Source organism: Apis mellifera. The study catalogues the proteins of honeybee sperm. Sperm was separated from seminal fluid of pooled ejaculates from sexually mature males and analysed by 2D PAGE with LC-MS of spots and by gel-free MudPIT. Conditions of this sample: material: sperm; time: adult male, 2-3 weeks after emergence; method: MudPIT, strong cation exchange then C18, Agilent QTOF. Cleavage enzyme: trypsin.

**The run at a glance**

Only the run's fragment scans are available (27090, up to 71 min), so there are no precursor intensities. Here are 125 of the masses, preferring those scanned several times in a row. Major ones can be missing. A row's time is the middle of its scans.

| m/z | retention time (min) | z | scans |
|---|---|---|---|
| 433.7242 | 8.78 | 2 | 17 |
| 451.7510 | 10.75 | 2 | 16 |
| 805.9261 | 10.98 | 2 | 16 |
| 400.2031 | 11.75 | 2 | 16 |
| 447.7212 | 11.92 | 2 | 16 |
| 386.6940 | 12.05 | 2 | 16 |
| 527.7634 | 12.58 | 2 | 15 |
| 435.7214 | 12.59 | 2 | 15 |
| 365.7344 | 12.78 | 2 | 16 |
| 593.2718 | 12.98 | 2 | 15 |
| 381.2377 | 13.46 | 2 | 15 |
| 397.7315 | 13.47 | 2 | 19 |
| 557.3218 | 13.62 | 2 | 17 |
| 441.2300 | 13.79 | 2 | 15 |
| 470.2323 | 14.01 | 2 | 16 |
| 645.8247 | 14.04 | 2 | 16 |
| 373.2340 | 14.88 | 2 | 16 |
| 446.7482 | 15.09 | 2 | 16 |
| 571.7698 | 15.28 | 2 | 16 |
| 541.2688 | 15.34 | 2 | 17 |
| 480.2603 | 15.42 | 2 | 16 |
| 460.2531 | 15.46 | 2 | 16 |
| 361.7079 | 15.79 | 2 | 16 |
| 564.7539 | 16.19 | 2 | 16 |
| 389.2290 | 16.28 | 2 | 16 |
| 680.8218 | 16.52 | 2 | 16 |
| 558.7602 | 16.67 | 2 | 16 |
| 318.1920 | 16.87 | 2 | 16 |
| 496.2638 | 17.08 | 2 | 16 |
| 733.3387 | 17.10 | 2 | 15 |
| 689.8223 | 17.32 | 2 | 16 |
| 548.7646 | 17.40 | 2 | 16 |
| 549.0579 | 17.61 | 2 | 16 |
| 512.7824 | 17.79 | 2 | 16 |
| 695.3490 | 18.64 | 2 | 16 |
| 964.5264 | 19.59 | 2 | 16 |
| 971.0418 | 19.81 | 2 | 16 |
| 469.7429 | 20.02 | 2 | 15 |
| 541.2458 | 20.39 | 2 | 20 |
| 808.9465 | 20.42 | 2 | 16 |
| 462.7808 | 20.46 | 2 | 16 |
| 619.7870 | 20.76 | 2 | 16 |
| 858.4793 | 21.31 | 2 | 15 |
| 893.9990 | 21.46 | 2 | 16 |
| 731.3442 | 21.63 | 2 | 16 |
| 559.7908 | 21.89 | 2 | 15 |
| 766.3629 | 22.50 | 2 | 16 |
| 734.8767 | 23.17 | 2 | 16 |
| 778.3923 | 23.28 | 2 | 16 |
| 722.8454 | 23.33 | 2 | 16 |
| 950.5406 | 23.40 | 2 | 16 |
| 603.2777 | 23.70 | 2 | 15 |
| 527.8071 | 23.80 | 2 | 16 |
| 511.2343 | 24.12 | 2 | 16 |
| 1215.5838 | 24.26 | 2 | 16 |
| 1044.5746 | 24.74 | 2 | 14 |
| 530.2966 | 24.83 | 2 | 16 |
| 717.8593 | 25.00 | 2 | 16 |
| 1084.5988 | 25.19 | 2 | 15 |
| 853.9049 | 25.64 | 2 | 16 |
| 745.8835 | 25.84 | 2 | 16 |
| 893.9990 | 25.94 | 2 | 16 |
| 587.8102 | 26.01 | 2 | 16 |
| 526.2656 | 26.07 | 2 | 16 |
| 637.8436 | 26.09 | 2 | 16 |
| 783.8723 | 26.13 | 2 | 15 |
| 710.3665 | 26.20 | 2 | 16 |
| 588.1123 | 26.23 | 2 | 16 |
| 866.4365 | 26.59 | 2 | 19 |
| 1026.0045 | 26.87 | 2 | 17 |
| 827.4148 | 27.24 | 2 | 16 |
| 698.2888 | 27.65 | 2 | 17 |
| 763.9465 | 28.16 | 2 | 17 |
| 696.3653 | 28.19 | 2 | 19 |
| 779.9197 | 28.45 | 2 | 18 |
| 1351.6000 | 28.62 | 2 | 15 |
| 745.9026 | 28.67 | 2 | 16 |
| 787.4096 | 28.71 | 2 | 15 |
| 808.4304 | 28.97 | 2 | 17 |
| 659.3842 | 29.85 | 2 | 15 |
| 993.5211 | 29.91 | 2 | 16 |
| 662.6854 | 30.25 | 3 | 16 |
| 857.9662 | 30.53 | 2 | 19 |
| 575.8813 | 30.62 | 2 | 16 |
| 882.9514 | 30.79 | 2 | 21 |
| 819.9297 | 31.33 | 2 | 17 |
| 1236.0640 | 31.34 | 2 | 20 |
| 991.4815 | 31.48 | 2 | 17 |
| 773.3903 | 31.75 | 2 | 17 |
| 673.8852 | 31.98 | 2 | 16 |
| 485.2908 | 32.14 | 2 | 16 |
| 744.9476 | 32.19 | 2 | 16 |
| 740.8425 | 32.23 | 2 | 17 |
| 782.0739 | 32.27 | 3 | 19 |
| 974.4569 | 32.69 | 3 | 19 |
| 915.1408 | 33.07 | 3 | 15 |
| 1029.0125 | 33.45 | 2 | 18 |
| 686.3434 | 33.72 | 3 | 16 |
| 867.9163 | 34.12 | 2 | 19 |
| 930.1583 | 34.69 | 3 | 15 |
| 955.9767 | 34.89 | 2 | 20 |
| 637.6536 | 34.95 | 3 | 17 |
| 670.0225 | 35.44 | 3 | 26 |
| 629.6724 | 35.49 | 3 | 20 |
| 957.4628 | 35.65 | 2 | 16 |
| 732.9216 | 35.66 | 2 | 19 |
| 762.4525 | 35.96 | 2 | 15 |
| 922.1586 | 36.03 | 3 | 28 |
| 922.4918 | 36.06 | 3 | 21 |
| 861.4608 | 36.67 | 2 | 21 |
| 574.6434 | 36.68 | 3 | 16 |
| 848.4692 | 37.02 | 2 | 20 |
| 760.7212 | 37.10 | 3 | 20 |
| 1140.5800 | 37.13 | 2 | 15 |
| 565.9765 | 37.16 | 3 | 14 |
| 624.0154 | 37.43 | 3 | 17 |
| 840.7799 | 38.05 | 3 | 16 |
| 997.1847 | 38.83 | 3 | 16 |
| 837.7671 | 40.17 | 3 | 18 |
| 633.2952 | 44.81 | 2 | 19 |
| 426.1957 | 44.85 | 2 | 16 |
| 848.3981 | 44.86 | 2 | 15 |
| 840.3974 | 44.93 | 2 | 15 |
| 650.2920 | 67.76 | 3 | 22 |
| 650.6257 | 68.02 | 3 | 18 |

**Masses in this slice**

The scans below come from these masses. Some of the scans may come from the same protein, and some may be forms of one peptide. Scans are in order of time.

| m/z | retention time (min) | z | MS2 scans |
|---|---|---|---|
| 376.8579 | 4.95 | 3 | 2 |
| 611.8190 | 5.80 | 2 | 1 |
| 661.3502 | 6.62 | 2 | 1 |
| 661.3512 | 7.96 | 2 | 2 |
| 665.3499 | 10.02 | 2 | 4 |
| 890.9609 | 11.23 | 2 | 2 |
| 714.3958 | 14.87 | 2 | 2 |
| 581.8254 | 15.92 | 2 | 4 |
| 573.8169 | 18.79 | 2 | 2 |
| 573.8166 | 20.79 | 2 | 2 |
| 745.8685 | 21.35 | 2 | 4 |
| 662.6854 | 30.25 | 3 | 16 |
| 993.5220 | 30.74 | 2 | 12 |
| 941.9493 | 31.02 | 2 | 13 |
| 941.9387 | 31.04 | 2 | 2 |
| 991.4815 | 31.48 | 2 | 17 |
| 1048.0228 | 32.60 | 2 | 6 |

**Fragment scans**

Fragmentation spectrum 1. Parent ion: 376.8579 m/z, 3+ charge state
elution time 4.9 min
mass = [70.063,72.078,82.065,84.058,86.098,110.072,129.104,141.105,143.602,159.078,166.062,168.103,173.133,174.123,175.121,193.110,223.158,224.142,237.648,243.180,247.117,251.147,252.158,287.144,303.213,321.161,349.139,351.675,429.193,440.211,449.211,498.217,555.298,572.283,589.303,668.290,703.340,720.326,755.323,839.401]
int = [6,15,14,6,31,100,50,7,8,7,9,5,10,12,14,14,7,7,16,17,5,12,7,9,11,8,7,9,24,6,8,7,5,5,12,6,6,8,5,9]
Interpreted peaks:
| m/z | ion |
|---|---|
| 110.072 | imm(H) |
| 86.098 | imm(L/I) |
| 429.193 | y8^2 |
| 237.648 | y5^2 |
| 175.121 | y1 |
| 251.147 | internal-LH |
| 589.303 | y6 |
| 303.213 | y2 |
| 839.401 | y8-18 |
| 351.675 | y7-18^2 |
| 143.602 | y2-17^2 |
| 720.326 | y7 |
| 159.078 | b2 |
| 223.158 | internal-LH-28 |
| 703.340 | y7-17 |
| 572.283 | y6-17 |
Suggested sequence: ASLHMDGGGKR - 0.99

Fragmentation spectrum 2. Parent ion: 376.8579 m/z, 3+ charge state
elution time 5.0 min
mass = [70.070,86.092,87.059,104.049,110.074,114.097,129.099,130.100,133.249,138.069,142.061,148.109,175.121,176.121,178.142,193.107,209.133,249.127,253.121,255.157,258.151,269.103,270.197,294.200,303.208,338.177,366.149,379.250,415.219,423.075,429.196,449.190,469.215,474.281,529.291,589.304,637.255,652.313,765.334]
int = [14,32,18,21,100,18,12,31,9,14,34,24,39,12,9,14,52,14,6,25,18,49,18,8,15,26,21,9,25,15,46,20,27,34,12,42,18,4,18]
Same precursor as scan 1 and at about the same time. The peaks in common include that scan's y1, y2, y6 and y8^2.
Interpreted peaks:
| m/z | ion |
|---|---|
| 110.074 | imm(H) |
| 209.133 | y4^2 |
| 269.103 | internal-HM |
| 429.196 | y8^2 |
| 589.304 | y6 |
| 175.121 | y1 |
| 474.281 | y5 |
| 469.215 | b10-17^2 |
| 338.177 | internal-SLH |
| 637.255 | b6-18 |
| 303.208 | y2 |
| 176.121 | y1 isotope |
Suggested sequence: ASLHMDGGGKR - 0.99

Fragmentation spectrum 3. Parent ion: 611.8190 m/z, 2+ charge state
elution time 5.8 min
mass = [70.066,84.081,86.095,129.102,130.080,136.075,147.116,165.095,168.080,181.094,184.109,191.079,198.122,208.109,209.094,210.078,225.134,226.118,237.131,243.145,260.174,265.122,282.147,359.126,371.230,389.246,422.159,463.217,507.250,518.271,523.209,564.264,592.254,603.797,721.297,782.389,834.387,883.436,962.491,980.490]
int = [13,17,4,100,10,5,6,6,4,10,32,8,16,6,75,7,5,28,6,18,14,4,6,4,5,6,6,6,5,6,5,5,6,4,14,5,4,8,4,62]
Interpreted peaks:
| m/z | ion |
|---|---|
| 129.102 | y1-18 |
| 980.490 | y8 |
| 226.118 | b2-17 |
| 243.145 | b2 |
| 84.081 | imm(K-17) |
| 721.297 | internal-PTTYEE |
| 70.066 | imm(P) |
| 883.436 | y7 |
| 147.116 | y1 |
| 389.246 | y3 |
| 463.217 | internal-PTTY |
| 592.254 | internal-PTTYE |
| 422.159 | internal-YEE |
| 518.271 | y4 |
| 371.230 | y3-18 |
| 136.075 | imm(Y) |
| 225.134 | b2-18 |
| 782.389 | y6 |
| 523.209 | internal-TYEE |
| 962.491 | y8-18 |
| 86.095 | imm(L/I) |
| 834.387 | b7 |
Suggested sequence: NKPTTYEEIK - 0.99

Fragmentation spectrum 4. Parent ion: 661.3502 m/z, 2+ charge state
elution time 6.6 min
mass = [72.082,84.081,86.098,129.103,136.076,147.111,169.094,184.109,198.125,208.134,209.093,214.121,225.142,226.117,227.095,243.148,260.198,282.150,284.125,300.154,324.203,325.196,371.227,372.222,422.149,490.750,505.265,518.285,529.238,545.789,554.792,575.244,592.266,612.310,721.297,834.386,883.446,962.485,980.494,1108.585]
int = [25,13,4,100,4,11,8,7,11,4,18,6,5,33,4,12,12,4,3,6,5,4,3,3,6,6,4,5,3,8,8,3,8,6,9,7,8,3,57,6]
Relative to scan 3, the neutral mass is about 99.06 Da heavier. The peaks in common include scan 3's y1, y7 and y8.
Interpreted peaks:
| m/z | ion |
|---|---|
| 129.103 | y1-18 |
| 980.494 | y8 |
| 72.082 | imm(V) |
| 84.081 | imm(K-17) |
| 260.198 | y2 |
| 147.111 | y1 |
| 721.297 | internal-PTTYEE |
| 883.446 | y7 |
| 545.789 | y9-18^2 |
| 554.792 | y9^2 |
| 592.266 | internal-PTTYE |
| 214.121 | b2 |
| 490.750 | y8^2 |
| 1108.585 | y9 |
| 300.154 | internal-PTT |
| 518.285 | y4 |
| 324.203 | b3-18 |
| 282.150 | internal-PTT-18 |
| 325.196 | b3-17 |
| 86.098 | imm(L/I) |
| 136.076 | imm(Y) |
| 962.485 | y8-18 |
| 372.222 | y3-17 |
| 371.227 | y3-18 |
Suggested sequence: VNKPTTYEEIK - 0.99

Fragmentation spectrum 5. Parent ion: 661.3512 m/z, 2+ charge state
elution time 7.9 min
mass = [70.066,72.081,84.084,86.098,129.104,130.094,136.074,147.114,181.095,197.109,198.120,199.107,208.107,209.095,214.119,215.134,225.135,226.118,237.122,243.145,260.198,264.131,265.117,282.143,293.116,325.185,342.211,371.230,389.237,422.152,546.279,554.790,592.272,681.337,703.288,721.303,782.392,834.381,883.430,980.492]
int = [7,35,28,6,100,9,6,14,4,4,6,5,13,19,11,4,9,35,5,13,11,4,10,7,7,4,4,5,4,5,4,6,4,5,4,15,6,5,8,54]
Same precursor as scan 4. The peaks in common include that scan's b2, y1, y2, y7, y8 and y9^2.
Interpreted peaks:
| m/z | ion |
|---|---|
| 129.104 | y1-18 |
| 980.492 | y8 |
| 72.081 | imm(V) |
| 721.303 | internal-PTTYEE |
| 147.114 | y1 |
| 260.198 | y2 |
| 214.119 | b2 |
| 883.430 | y7 |
| 70.066 | imm(P) |
| 782.392 | y6 |
| 86.098 | imm(L/I) |
| 136.074 | imm(Y) |
| 554.790 | y9^2 |
| 681.337 | y5 |
| 422.152 | internal-YEE |
| 371.230 | y3-18 |
| 325.185 | b3-17 |
| 342.211 | b3 |
| 546.279 | y9-17^2 |
| 389.237 | y3 |
Suggested sequence: VNKPTTYEEIK - 0.99

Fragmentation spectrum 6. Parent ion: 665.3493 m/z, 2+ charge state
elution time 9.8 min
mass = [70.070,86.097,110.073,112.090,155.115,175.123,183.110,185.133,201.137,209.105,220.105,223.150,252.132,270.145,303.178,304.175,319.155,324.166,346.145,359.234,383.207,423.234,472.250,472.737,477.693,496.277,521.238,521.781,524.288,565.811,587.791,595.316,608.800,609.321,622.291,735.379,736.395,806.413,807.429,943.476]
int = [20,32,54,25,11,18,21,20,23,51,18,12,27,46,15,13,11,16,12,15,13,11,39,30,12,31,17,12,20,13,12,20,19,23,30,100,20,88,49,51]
Interpreted peaks:
| m/z | ion |
|---|---|
| 735.379 | y6 |
| 806.413 | y7 |
| 110.073 | imm(H) |
| 209.105 | internal-HA |
| 943.476 | y8 |
| 807.429 | y7 isotope |
| 270.145 | b3-18 |
| 472.250 | y8^2 |
| 86.097 | imm(L/I) |
| 622.291 | y5 |
| 112.090 | imm(R-17) |
| 183.110 | b2-18 |
| 524.288 | b5 |
| 595.316 | b6 |
| 608.800 | y11^2 |
| 175.123 | y1 |
| 521.238 | y4 |
| 324.166 | internal-SVH |
| 303.178 | y2 |
| 521.781 | y9^2 |
| 423.234 | internal-HALT |
Suggested sequence: ISSVHALTSMQR - 0.99

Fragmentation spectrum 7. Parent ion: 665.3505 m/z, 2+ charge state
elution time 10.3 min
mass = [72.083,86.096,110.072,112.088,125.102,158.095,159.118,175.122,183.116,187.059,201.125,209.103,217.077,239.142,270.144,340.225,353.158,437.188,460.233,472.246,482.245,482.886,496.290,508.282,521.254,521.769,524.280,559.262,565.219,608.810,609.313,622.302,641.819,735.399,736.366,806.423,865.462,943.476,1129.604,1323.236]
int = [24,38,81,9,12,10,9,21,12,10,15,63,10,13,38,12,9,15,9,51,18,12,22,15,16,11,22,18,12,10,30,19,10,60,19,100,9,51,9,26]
Same precursor as scan 6 and at about the same time. Recurring here: that scan's b5, y1, y5, y7, y8, y8^2, y9^2 and y11^2.
Interpreted peaks:
| m/z | ion |
|---|---|
| 806.423 | y7 |
| 110.072 | imm(H) |
| 209.103 | internal-HA |
| 735.399 | y6 |
| 943.476 | y8 |
| 472.246 | y8^2 |
| 270.144 | b3-18 |
| 86.096 | imm(L/I) |
| 72.083 | imm(V) |
| 496.290 | a5 |
| 524.280 | b5 |
| 175.122 | y1 |
| 622.302 | y5 |
| 521.254 | y4 |
| 201.125 | b2 |
| 183.116 | b2-18 |
| 521.769 | y9^2 |
| 608.810 | y11^2 |
| 158.095 | y1-17 |
| 112.088 | imm(R-17) |
| 1129.604 | y10 |
Suggested sequence: ISSVHALTSMQR - 0.99

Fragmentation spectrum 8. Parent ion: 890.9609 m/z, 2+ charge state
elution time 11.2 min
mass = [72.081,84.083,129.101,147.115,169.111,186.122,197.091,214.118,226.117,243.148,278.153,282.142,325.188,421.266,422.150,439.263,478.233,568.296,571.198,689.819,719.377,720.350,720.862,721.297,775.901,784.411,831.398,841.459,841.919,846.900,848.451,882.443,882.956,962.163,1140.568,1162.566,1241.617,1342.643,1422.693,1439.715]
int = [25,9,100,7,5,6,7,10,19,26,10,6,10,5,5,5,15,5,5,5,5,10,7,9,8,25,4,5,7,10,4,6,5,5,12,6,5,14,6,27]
Compared with scan 5, this peptide measures about 459.22 Da heavier. The peaks in common include that scan's b2 and y1. Shifted by that mass: scan 5's y3 to 848.451 (y7 here), y5 to 1140.568 (y9 here), y6 to 1241.617 (y10 here), y7 to 1342.643 (y11 here), y8 to 1439.715 (y12 here).
Interpreted peaks:
| m/z | ion |
|---|---|
| 129.101 | y1-18 |
| 1439.715 | y12 |
| 243.148 | internal-NK |
| 784.411 | y13^2 |
| 72.081 | imm(V) |
| 478.233 | y4 |
| 1342.643 | y11 |
| 1140.568 | y9 |
| 325.188 | b3-17 |
| 278.153 | y2 |
| 214.118 | b2 |
| 720.350 | y12^2 |
| 721.297 | internal-PTTYEE |
| 84.083 | imm(K-17) |
| 775.901 | y13-17^2 |
| 147.115 | y1 |
| 720.862 | y12^2 isotope |
| 197.091 | b2-17 |
| 882.443 | precursor-17^2 |
| 1422.693 | y12-17 |
| 186.122 | a2 |
| 882.956 | precursor-17^2 isotope |
| 1241.617 | y10 |
| 439.263 | b4 |
| 422.150 | internal-YEE |
| 841.459 | y14^2 |
| 421.266 | b4-18 |
| 831.398 | y7-17 |
| 848.451 | y7 |
Suggested sequence: VNKPTTYEEIKEAMK - 0.99

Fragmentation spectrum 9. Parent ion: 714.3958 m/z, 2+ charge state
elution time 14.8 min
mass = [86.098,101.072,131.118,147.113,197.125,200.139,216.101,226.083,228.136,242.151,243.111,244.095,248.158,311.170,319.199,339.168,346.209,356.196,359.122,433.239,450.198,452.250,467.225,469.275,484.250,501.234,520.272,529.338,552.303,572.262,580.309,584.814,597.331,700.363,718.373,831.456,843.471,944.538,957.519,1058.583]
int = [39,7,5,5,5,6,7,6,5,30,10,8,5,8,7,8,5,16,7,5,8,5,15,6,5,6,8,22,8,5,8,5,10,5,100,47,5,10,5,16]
Interpreted peaks:
| m/z | ion |
|---|---|
| 718.373 | y8 |
| 831.456 | y9 |
| 86.098 | imm(L/I) |
| 242.151 | b3 |
| 356.196 | internal-LQN |
| 1058.583 | y11 |
| 467.225 | b5-17 |
| 944.538 | y10 |
| 243.111 | internal-QN |
| 597.331 | b6 |
| 580.309 | b6-17 |
| 520.272 | y6 |
| 101.072 | a2 |
| 216.101 | internal-SGA |
| 200.139 | y2-18 |
| 501.234 | internal-PTSSGA |
| 469.275 | internal-LQNI |
| 700.363 | y8-18 |
| 484.250 | b5 |
| 584.814 | y12-18^2 |
| 346.209 | y4 |
| 433.239 | y5 |
| 147.113 | y1 |
| 228.136 | internal-NI |
Suggested sequence: GALQNIIPTSSGAAK - 0.99

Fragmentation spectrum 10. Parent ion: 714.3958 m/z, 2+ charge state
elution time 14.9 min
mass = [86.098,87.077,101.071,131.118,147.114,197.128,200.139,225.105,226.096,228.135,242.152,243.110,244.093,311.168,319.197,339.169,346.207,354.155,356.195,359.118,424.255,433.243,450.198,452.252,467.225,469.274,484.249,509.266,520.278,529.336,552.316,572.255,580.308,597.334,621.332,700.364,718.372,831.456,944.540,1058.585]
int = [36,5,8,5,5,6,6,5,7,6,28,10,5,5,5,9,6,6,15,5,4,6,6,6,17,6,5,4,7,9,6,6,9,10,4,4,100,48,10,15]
Same precursor as scan 9 and at about the same time. Shared peaks include scan 9's y1, y4, y5, y6, y8, y9, y10 and y11.
Interpreted peaks:
| m/z | ion |
|---|---|
| 718.372 | y8 |
| 831.456 | y9 |
| 86.098 | imm(L/I) |
| 242.152 | b3 |
| 467.225 | b5-17 |
| 1058.585 | y11 |
| 356.195 | internal-LQN |
| 944.540 | y10 |
| 243.110 | internal-QN |
| 597.334 | b6 |
| 580.308 | b6-17 |
| 101.071 | a2 |
| 520.278 | y6 |
| 469.274 | internal-LQNI |
| 228.135 | internal-NI |
| 433.243 | y5 |
| 346.207 | y4 |
| 200.139 | y2-18 |
| 484.249 | b5 |
| 147.114 | y1 |
| 311.168 | y7^2 |
| 700.364 | y8-18 |
| 621.332 | y7 |
Suggested sequence: GALQNIIPTSSGAAK - 0.99

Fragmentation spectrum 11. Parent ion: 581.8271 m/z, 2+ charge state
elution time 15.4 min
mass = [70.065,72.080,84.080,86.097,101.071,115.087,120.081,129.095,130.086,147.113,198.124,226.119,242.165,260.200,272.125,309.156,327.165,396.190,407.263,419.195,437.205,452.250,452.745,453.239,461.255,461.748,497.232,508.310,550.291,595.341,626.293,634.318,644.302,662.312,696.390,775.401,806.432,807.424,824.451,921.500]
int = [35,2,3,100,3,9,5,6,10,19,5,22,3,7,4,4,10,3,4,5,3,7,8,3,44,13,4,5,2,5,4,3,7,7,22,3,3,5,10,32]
Interpreted peaks:
| m/z | ion |
|---|---|
| 86.097 | imm(L/I) |
| 461.255 | y8^2 |
| 70.065 | imm(P) |
| 921.500 | y8 |
| 696.390 | y6 |
| 226.119 | internal-PQ |
| 147.113 | y1 |
| 824.451 | y7 |
| 130.086 | y1-17 |
| 327.165 | internal-PQT |
| 452.745 | y8-17^2 |
| 452.250 | y8-18^2 |
| 260.200 | y2 |
| 662.312 | internal-PQTSTF |
| 807.424 | y7-17 |
| 595.341 | y5 |
| 120.081 | imm(F) |
| 508.310 | y4 |
| 198.124 | internal-PQ-28 |
| 309.156 | internal-PQT-18 |
| 407.263 | y3 |
| 101.071 | a2 |
| 453.239 | y8-17^2 isotope |
| 806.432 | y7-18 |
| 437.205 | internal-TSTF |
| 84.080 | imm(K-17) |
| 550.291 | b6-18 |
Suggested sequence: AGIPQTSTFIK - 0.99

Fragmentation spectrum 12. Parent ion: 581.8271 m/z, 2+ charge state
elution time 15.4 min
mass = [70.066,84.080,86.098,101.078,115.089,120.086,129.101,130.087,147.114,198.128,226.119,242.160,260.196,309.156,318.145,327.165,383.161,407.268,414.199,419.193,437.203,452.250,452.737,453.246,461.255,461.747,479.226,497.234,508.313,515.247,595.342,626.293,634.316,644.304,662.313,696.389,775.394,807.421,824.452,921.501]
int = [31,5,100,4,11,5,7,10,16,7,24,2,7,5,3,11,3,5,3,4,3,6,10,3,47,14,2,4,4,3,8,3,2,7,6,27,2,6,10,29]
The same precursor as scan 11 and at about the same time. The peaks in common include that scan's y2, y3, y4, y5, y6, y7, y8 and y8^2.
Interpreted peaks:
| m/z | ion |
|---|---|
| 86.098 | imm(L/I) |
| 461.255 | y8^2 |
| 70.066 | imm(P) |
| 921.501 | y8 |
| 696.389 | y6 |
| 226.119 | internal-PQ |
| 147.114 | y1 |
| 327.165 | internal-PQT |
| 824.452 | y7 |
| 130.087 | y1-17 |
| 452.737 | y8-17^2 |
| 595.342 | y5 |
| 260.196 | y2 |
| 129.101 | y1-18 |
| 662.313 | internal-PQTSTF |
| 452.250 | y8-18^2 |
| 807.421 | y7-17 |
| 84.080 | imm(K-17) |
| 309.156 | internal-PQT-18 |
| 407.268 | y3 |
| 508.313 | y4 |
| 414.199 | internal-PQTS |
| 515.247 | internal-PQTST |
| 453.246 | y8-17^2 isotope |
| 437.203 | internal-TSTF |
Suggested sequence: AGIPQTSTFIK - 0.99

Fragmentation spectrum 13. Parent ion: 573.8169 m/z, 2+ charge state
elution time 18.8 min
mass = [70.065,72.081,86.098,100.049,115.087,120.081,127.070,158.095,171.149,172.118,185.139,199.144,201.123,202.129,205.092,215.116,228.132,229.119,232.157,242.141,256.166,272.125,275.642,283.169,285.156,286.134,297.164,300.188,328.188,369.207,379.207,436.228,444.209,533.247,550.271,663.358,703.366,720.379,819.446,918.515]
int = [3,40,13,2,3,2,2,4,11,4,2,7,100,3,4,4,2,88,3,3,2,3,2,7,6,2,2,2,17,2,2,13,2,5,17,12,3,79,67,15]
Interpreted peaks:
| m/z | ion |
|---|---|
| 201.123 | a2 |
| 229.119 | b2 |
| 720.379 | y7 |
| 819.446 | y8 |
| 72.081 | imm(V) |
| 328.188 | b3 |
| 550.271 | y5 |
| 918.515 | y9 |
| 86.098 | imm(L/I) |
| 436.228 | y4 |
| 663.358 | y6 |
| 171.149 | internal-VV-28 |
| 199.144 | internal-VV |
| 285.156 | internal-GIN |
| 533.247 | y5-17 |
| 215.116 | y2-17 |
| 158.095 | y1-17 |
| 703.366 | y7-17 |
| 202.129 | a2 isotope |
| 300.188 | a3 |
| 256.166 | internal-VVG |
| 275.642 | y5^2 |
| 379.207 | y3 |
| 228.132 | internal-IN |
| 120.081 | imm(F) |
Suggested sequence: DLVVGINGFGR - 0.99

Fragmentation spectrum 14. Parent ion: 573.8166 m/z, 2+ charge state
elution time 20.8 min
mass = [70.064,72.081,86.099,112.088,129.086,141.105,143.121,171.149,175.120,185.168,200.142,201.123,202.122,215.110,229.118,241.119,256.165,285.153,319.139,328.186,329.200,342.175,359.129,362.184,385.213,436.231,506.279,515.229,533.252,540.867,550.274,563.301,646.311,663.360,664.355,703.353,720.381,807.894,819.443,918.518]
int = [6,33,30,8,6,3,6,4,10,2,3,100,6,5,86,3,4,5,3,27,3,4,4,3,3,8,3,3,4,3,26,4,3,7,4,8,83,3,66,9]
The same precursor as scan 13, but 2 min later. Recurring here: that scan's b2, b3, y4, y5, y6, y7, y8 and y9.
Interpreted peaks:
| m/z | ion |
|---|---|
| 201.123 | a2 |
| 229.118 | b2 |
| 720.381 | y7 |
| 819.443 | y8 |
| 72.081 | imm(V) |
| 86.099 | imm(L/I) |
| 328.186 | b3 |
| 550.274 | y5 |
| 175.120 | y1 |
| 918.518 | y9 |
| 436.231 | y4 |
| 703.353 | y7-17 |
| 112.088 | imm(R-17) |
| 663.360 | y6 |
| 285.153 | internal-GIN |
| 215.110 | y2-17 |
| 256.165 | internal-VVG |
| 342.175 | internal-GING |
| 664.355 | y6 isotope |
| 533.252 | y5-17 |
| 319.139 | internal-NGF |
| 362.184 | y3-17 |
Suggested sequence: DLVVGINGFGR - 0.99

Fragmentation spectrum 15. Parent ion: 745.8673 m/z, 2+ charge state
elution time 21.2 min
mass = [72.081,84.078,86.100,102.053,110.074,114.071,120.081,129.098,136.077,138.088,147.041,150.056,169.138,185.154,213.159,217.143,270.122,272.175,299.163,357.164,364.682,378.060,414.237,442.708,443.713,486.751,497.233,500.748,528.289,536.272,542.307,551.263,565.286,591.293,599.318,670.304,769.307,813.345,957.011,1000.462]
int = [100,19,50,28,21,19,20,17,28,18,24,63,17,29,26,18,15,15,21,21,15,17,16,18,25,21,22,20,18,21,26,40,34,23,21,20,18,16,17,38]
Interpreted peaks:
| m/z | ion |
|---|---|
| 72.081 | imm(V) |
| 150.056 | y1 |
| 1000.462 | b8 |
| 102.053 | imm(E) |
| 497.233 | b4 |
| 500.748 | b8^2 |
| 120.081 | imm(F) |
| 84.078 | imm(K-17) |
| 442.708 | b7-17^2 |
| 217.143 | a2 |
Suggested sequence: LMHDKFEVIEVM - 0.60

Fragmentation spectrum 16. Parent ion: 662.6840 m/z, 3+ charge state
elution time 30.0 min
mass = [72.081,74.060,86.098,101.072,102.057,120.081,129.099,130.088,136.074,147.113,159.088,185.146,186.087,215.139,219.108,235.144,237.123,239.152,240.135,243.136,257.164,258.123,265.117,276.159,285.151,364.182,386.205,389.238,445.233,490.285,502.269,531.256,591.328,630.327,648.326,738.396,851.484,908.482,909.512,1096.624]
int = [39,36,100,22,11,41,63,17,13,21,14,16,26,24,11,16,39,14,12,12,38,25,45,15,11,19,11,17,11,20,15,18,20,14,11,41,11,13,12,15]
Interpreted peaks:
| m/z | ion |
|---|---|
| 86.098 | imm(L/I) |
| 129.099 | y1-18 |
| 265.117 | internal-TY |
| 738.396 | y6 |
| 120.081 | imm(F) |
| 72.081 | imm(V) |
| 237.123 | internal-TY-28 |
| 257.164 | a4 |
| 74.060 | y1^2 |
| 186.087 | b3 |
| 215.139 | internal-TL |
| 101.072 | a2 |
| 147.113 | y1 |
| 591.328 | y5 |
| 490.285 | y4 |
| 364.182 | internal-VTY |
| 531.256 | b6-18 |
| 389.238 | y3 |
| 130.088 | y1-17 |
| 1096.624 | y10 |
| 276.159 | y2 |
| 630.327 | b7-18 |
| 136.074 | imm(Y) |
| 908.482 | y8 |
| 243.136 | internal-IE |
| 445.233 | internal-TTLE |
| 102.057 | imm(E) |
| 285.151 | b4 |
| 386.205 | b5 |
| 648.326 | b7 |
| 851.484 | y7 |
Suggested sequence: GAGVTYVIESTGLFTTLEK - 0.99

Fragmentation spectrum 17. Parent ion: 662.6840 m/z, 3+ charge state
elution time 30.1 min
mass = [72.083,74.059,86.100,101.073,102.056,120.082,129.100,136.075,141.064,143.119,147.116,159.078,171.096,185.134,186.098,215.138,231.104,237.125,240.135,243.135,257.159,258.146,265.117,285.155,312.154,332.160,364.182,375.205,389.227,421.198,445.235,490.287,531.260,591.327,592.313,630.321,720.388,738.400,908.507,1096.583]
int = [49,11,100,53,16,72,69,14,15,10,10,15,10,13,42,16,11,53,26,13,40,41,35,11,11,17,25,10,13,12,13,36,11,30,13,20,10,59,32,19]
Same precursor as scan 16 and at about the same time. The peaks in common include that scan's b4, y1, y1^2, y4, y5 and y6.
Interpreted peaks:
| m/z | ion |
|---|---|
| 120.082 | imm(F) |
| 129.100 | y1-18 |
| 738.400 | y6 |
| 101.073 | a2 |
| 237.125 | internal-TY-28 |
| 72.083 | imm(V) |
| 258.146 | y2-18 |
| 257.159 | a4 |
| 490.287 | y4 |
| 265.117 | internal-TY |
| 908.507 | y8 |
| 591.327 | y5 |
| 364.182 | internal-VTY |
| 630.321 | b7-18 |
| 1096.583 | y10 |
| 215.138 | internal-TL |
| 102.056 | imm(E) |
| 141.064 | internal-TG-18 |
| 159.078 | internal-TG |
| 136.075 | imm(Y) |
| 243.135 | internal-IE |
| 389.227 | y3 |
| 74.059 | y1^2 |
| 285.155 | b4 |
| 531.260 | b6-18 |
| 720.388 | y6-18 |
| 147.116 | y1 |
Suggested sequence: GAGVTYVIESTGLFTTLEK - 0.90

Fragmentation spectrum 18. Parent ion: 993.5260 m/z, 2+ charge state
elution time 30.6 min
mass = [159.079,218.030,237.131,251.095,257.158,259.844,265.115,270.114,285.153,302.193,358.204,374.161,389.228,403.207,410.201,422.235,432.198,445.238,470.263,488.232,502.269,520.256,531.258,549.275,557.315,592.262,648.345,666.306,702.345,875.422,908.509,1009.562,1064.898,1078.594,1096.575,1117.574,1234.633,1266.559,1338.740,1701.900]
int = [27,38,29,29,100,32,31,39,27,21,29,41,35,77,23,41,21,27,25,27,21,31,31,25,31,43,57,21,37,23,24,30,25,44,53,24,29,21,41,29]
The same neutral mass as scan 17, in a different charge state and at about the same time. Shared peaks include that scan's b4, y3, y8 and y10.
Interpreted peaks:
| m/z | ion |
|---|---|
| 257.158 | a4 |
| 648.345 | b7 |
| 1096.575 | y10 |
| 1078.594 | y10-18 |
| 1338.740 | y12 |
| 389.228 | y3 |
| 531.258 | b6-18 |
| 1009.562 | y9 |
| 1701.900 | y15 |
| 285.153 | b4 |
| 549.275 | b6 |
| 908.509 | y8 |
| 1117.574 | b12-18 |
Suggested sequence: GAGVTYVIESTGLFTTLEK - 0.90

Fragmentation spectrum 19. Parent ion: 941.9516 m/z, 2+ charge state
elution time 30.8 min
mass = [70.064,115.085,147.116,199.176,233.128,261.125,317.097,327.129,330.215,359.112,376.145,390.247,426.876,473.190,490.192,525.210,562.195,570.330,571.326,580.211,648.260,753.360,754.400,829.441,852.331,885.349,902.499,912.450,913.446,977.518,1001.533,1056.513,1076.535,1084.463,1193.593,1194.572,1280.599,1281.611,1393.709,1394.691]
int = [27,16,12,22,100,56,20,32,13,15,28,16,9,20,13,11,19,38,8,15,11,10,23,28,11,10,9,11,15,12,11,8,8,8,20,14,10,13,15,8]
Interpreted peaks:
| m/z | ion |
|---|---|
| 570.330 | y4 |
| 327.129 | b3 |
| 376.145 | internal-DPY |
| 70.064 | imm(P) |
| 1193.593 | y9 |
| 1393.709 | y11 |
| 490.192 | b4 |
| 147.116 | y1 |
| 977.518 | y7 |
| 571.326 | y4 isotope |
| 1394.691 | y11 isotope |
Suggested sequence: NDPYISTDYMIYLFK - 0.99

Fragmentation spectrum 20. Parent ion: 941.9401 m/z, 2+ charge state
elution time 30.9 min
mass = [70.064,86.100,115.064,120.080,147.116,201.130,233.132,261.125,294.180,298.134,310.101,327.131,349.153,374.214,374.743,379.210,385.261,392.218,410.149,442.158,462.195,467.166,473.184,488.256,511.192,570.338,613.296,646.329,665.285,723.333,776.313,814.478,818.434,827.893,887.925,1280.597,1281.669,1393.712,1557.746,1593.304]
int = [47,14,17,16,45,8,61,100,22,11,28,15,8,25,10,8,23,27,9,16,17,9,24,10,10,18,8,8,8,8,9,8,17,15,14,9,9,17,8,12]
Same precursor as scan 19 and at about the same time. Shared peaks include scan 19's b3, y1, y4 and y11.
Interpreted peaks:
| m/z | ion |
|---|---|
| 70.064 | imm(P) |
| 147.116 | y1 |
| 310.101 | b3-17 |
| 374.214 | internal-PYI |
| 473.184 | b4-17 |
| 294.180 | y2 |
| 570.338 | y4 |
| 1393.712 | y11 |
| 818.434 | y13-18^2 |
| 120.080 | imm(F) |
| 327.131 | b3 |
| 511.192 | internal-TDYM |
| 1280.597 | y10 |
| 814.478 | y6 |
Suggested sequence: NDPYISTDYMIYLFK - 0.90

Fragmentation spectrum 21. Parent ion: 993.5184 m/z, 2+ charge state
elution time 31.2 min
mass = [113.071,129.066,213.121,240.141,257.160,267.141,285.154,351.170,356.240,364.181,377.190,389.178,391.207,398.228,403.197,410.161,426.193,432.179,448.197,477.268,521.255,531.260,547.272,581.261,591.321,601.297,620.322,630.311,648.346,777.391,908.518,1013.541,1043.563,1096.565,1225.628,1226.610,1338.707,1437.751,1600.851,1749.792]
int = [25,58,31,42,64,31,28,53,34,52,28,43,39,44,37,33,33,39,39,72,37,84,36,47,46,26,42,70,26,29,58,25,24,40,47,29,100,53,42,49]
The same neutral mass as scan 17, at another charge. Shared peaks include scan 17's b4, y5, y8 and y10.
Interpreted peaks:
| m/z | ion |
|---|---|
| 1338.707 | y12 |
| 531.260 | b6-18 |
| 477.268 | internal-TYVI |
| 630.311 | b7-18 |
| 257.160 | a4 |
| 129.066 | b2 |
| 908.518 | y8 |
| 1437.751 | y13 |
| 364.181 | internal-VTY |
| 1225.628 | y11 |
| 591.321 | y5 |
| 1600.851 | y14 |
| 1096.565 | y10 |
| 267.141 | b4-18 |
| 285.154 | b4 |
| 648.346 | b7 |
Suggested sequence: GAGVTYVIESTGLFTTLEK - 0.99

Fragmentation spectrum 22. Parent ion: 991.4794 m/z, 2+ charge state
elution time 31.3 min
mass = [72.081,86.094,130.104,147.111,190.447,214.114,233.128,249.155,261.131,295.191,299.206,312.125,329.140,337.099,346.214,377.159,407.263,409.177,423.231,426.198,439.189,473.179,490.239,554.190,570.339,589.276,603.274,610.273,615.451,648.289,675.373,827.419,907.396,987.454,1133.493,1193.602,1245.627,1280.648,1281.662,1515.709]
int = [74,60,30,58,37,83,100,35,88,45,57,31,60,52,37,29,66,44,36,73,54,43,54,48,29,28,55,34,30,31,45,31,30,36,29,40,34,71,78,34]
Against scan 19, the neutral mass is about 99.06 Da heavier. Shared peaks include scan 19's y1, y4 and y9.
Interpreted peaks:
| m/z | ion |
|---|---|
| 214.114 | b2 |
| 1281.662 | y10 isotope |
| 72.081 | imm(V) |
| 426.198 | b4 |
| 1280.648 | y10 |
| 407.263 | y3 |
| 86.094 | imm(L/I) |
| 329.140 | b3 |
| 147.111 | y1 |
| 409.177 | b4-17 |
| 1193.602 | y9 |
| 987.454 | b9-18 |
| 312.125 | b3-17 |
| 827.419 | y13^2 |
| 570.339 | y4 |
| 589.276 | b5 |
Suggested sequence: VNDPYISTDYMIYLFK - 0.99

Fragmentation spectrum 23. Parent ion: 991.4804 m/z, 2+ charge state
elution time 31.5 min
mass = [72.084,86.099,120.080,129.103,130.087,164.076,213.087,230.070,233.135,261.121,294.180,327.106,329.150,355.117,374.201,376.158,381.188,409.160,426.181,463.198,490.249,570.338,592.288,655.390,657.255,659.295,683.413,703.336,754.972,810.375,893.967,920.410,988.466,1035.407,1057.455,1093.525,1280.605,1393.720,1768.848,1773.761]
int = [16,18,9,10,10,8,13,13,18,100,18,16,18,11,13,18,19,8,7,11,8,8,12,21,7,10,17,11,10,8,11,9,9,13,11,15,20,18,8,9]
Compared with scan 20, this peptide measures about 99.08 Da heavier. Recurring here: scan 20's y2, y4, y10 and y11.
Interpreted peaks:
| m/z | ion |
|---|---|
| 1280.605 | y10 |
| 294.180 | y2 |
| 329.150 | b3 |
| 1393.720 | y11 |
| 683.413 | y5 |
| 129.103 | y1-18 |
| 130.087 | y1-17 |
| 120.080 | imm(F) |
| 570.338 | y4 |
| 1768.848 | y14 |
| 409.160 | b4-17 |
Suggested sequence: VNDPYISTDYMIYLFK - 0.90

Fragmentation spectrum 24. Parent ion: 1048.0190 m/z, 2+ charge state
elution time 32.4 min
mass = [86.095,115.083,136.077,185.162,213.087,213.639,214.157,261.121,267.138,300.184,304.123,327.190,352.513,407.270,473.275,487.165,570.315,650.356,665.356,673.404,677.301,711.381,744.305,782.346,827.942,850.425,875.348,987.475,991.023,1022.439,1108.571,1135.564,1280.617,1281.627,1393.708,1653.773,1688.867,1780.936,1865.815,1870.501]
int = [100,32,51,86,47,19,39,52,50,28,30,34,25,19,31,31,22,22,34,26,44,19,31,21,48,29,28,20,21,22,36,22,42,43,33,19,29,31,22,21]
Interpreted peaks:
| m/z | ion |
|---|---|
| 86.095 | imm(L/I) |
| 185.162 | a2 |
| 136.077 | imm(Y) |
| 1281.627 | b11 |
| 1280.617 | y10 |
| 1393.708 | y11 |
| 570.315 | y4 |
| 1865.815 | y15-17 |
| 407.270 | y3 |
| 1653.773 | y13 |
Suggested sequence: LVNDPYISTDYMIYLFK - 0.90

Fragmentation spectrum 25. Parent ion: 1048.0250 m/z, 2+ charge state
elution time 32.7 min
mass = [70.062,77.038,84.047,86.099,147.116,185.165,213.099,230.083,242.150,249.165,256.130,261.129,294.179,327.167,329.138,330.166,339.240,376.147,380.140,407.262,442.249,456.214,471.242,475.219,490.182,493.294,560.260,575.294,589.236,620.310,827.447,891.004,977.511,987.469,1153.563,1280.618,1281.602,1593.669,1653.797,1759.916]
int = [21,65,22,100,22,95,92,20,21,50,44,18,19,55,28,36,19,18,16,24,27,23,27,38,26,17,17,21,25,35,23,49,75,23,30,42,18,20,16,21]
The same precursor as scan 24 and at about the same time. Shared peaks include scan 24's b11, y3, y10 and y13.
Interpreted peaks:
| m/z | ion |
|---|---|
| 86.099 | imm(L/I) |
| 185.165 | a2 |
| 977.511 | y7 |
| 1280.618 | y10 |
| 407.262 | y3 |
| 147.116 | y1 |
| 70.062 | imm(P) |
| 294.179 | y2 |
| 1281.602 | b11 |
| 376.147 | internal-DPY |
| 1653.797 | y13 |
| 380.140 | internal-TDY |
Suggested sequence: LVNDPYISTDYMIYLFK - 0.90

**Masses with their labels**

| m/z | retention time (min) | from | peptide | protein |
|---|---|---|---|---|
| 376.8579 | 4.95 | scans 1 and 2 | ASLHMDGGGKR | glyceraldehyde-3-phosphate dehydrogenase (phosphorylating) (A0A7M7R8S9) |
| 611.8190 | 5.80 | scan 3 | NKPTTYEEIK | glyceraldehyde-3-phosphate dehydrogenase (phosphorylating) (A0A7M7R8S9) |
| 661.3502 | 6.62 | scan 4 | VNKPTTYEEIK | glyceraldehyde-3-phosphate dehydrogenase (phosphorylating) (A0A7M7R8S9) |
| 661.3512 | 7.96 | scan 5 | VNKPTTYEEIK | glyceraldehyde-3-phosphate dehydrogenase (phosphorylating) (A0A7M7R8S9) |
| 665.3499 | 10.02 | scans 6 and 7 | ISSVHALTSMQR | glyceraldehyde-3-phosphate dehydrogenase (phosphorylating) (A0A7M7R8S9) |
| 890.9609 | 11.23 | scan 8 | VNKPTTYEEIKEAMK | glyceraldehyde-3-phosphate dehydrogenase (phosphorylating) (A0A7M7R8S9) |
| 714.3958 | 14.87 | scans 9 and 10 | GALQNIIPTSSGAAK | glyceraldehyde-3-phosphate dehydrogenase (phosphorylating) (A0A7M7R8S9) |
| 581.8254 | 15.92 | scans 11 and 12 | AGIPQTSTFIK | glyceraldehyde-3-phosphate dehydrogenase (phosphorylating) (A0A7M7R8S9) |
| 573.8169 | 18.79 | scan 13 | DLVVGINGFGR | glyceraldehyde-3-phosphate dehydrogenase (phosphorylating) (A0A7M7R8S9) |
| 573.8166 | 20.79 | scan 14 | DLVVGINGFGR | glyceraldehyde-3-phosphate dehydrogenase (phosphorylating) (A0A7M7R8S9) |
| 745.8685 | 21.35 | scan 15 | LMHDKFEVIEVM (uncertain) | glyceraldehyde-3-phosphate dehydrogenase (phosphorylating) (A0A7M7R8S9), if the peptide is right |
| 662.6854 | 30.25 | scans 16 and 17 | GAGVTYVIESTGLFTTLEK | glyceraldehyde-3-phosphate dehydrogenase (phosphorylating) (A0A7M7R8S9) |
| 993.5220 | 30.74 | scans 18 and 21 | GAGVTYVIESTGLFTTLEK | glyceraldehyde-3-phosphate dehydrogenase (phosphorylating) (A0A7M7R8S9) |
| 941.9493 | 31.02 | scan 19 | NDPYISTDYMIYLFK | glyceraldehyde-3-phosphate dehydrogenase (phosphorylating) (A0A7M7R8S9) |
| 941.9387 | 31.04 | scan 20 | NDPYISTDYMIYLFK | glyceraldehyde-3-phosphate dehydrogenase (phosphorylating) (A0A7M7R8S9) |
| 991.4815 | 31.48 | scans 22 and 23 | VNDPYISTDYMIYLFK | glyceraldehyde-3-phosphate dehydrogenase (phosphorylating) (A0A7M7R8S9) |
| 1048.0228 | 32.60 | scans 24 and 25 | LVNDPYISTDYMIYLFK | glyceraldehyde-3-phosphate dehydrogenase (phosphorylating) (A0A7M7R8S9) |

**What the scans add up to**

- Scans 1, 2, 3, 4, 5, 6, 7, 8, 9, 10, 11, 12, 13, 14, 16, 17, 18, 19, 20, 21, 22, 23, 24 and 25: 12 peptides of glyceraldehyde-3-phosphate dehydrogenase (phosphorylating) (413924, A0A7M7R8S9). These scans cover residues 4-14, 32-48, 89-118, 176-187, 204-218, 252-266 and 302-312 of its 355 residues. Scan 15 may belong here too.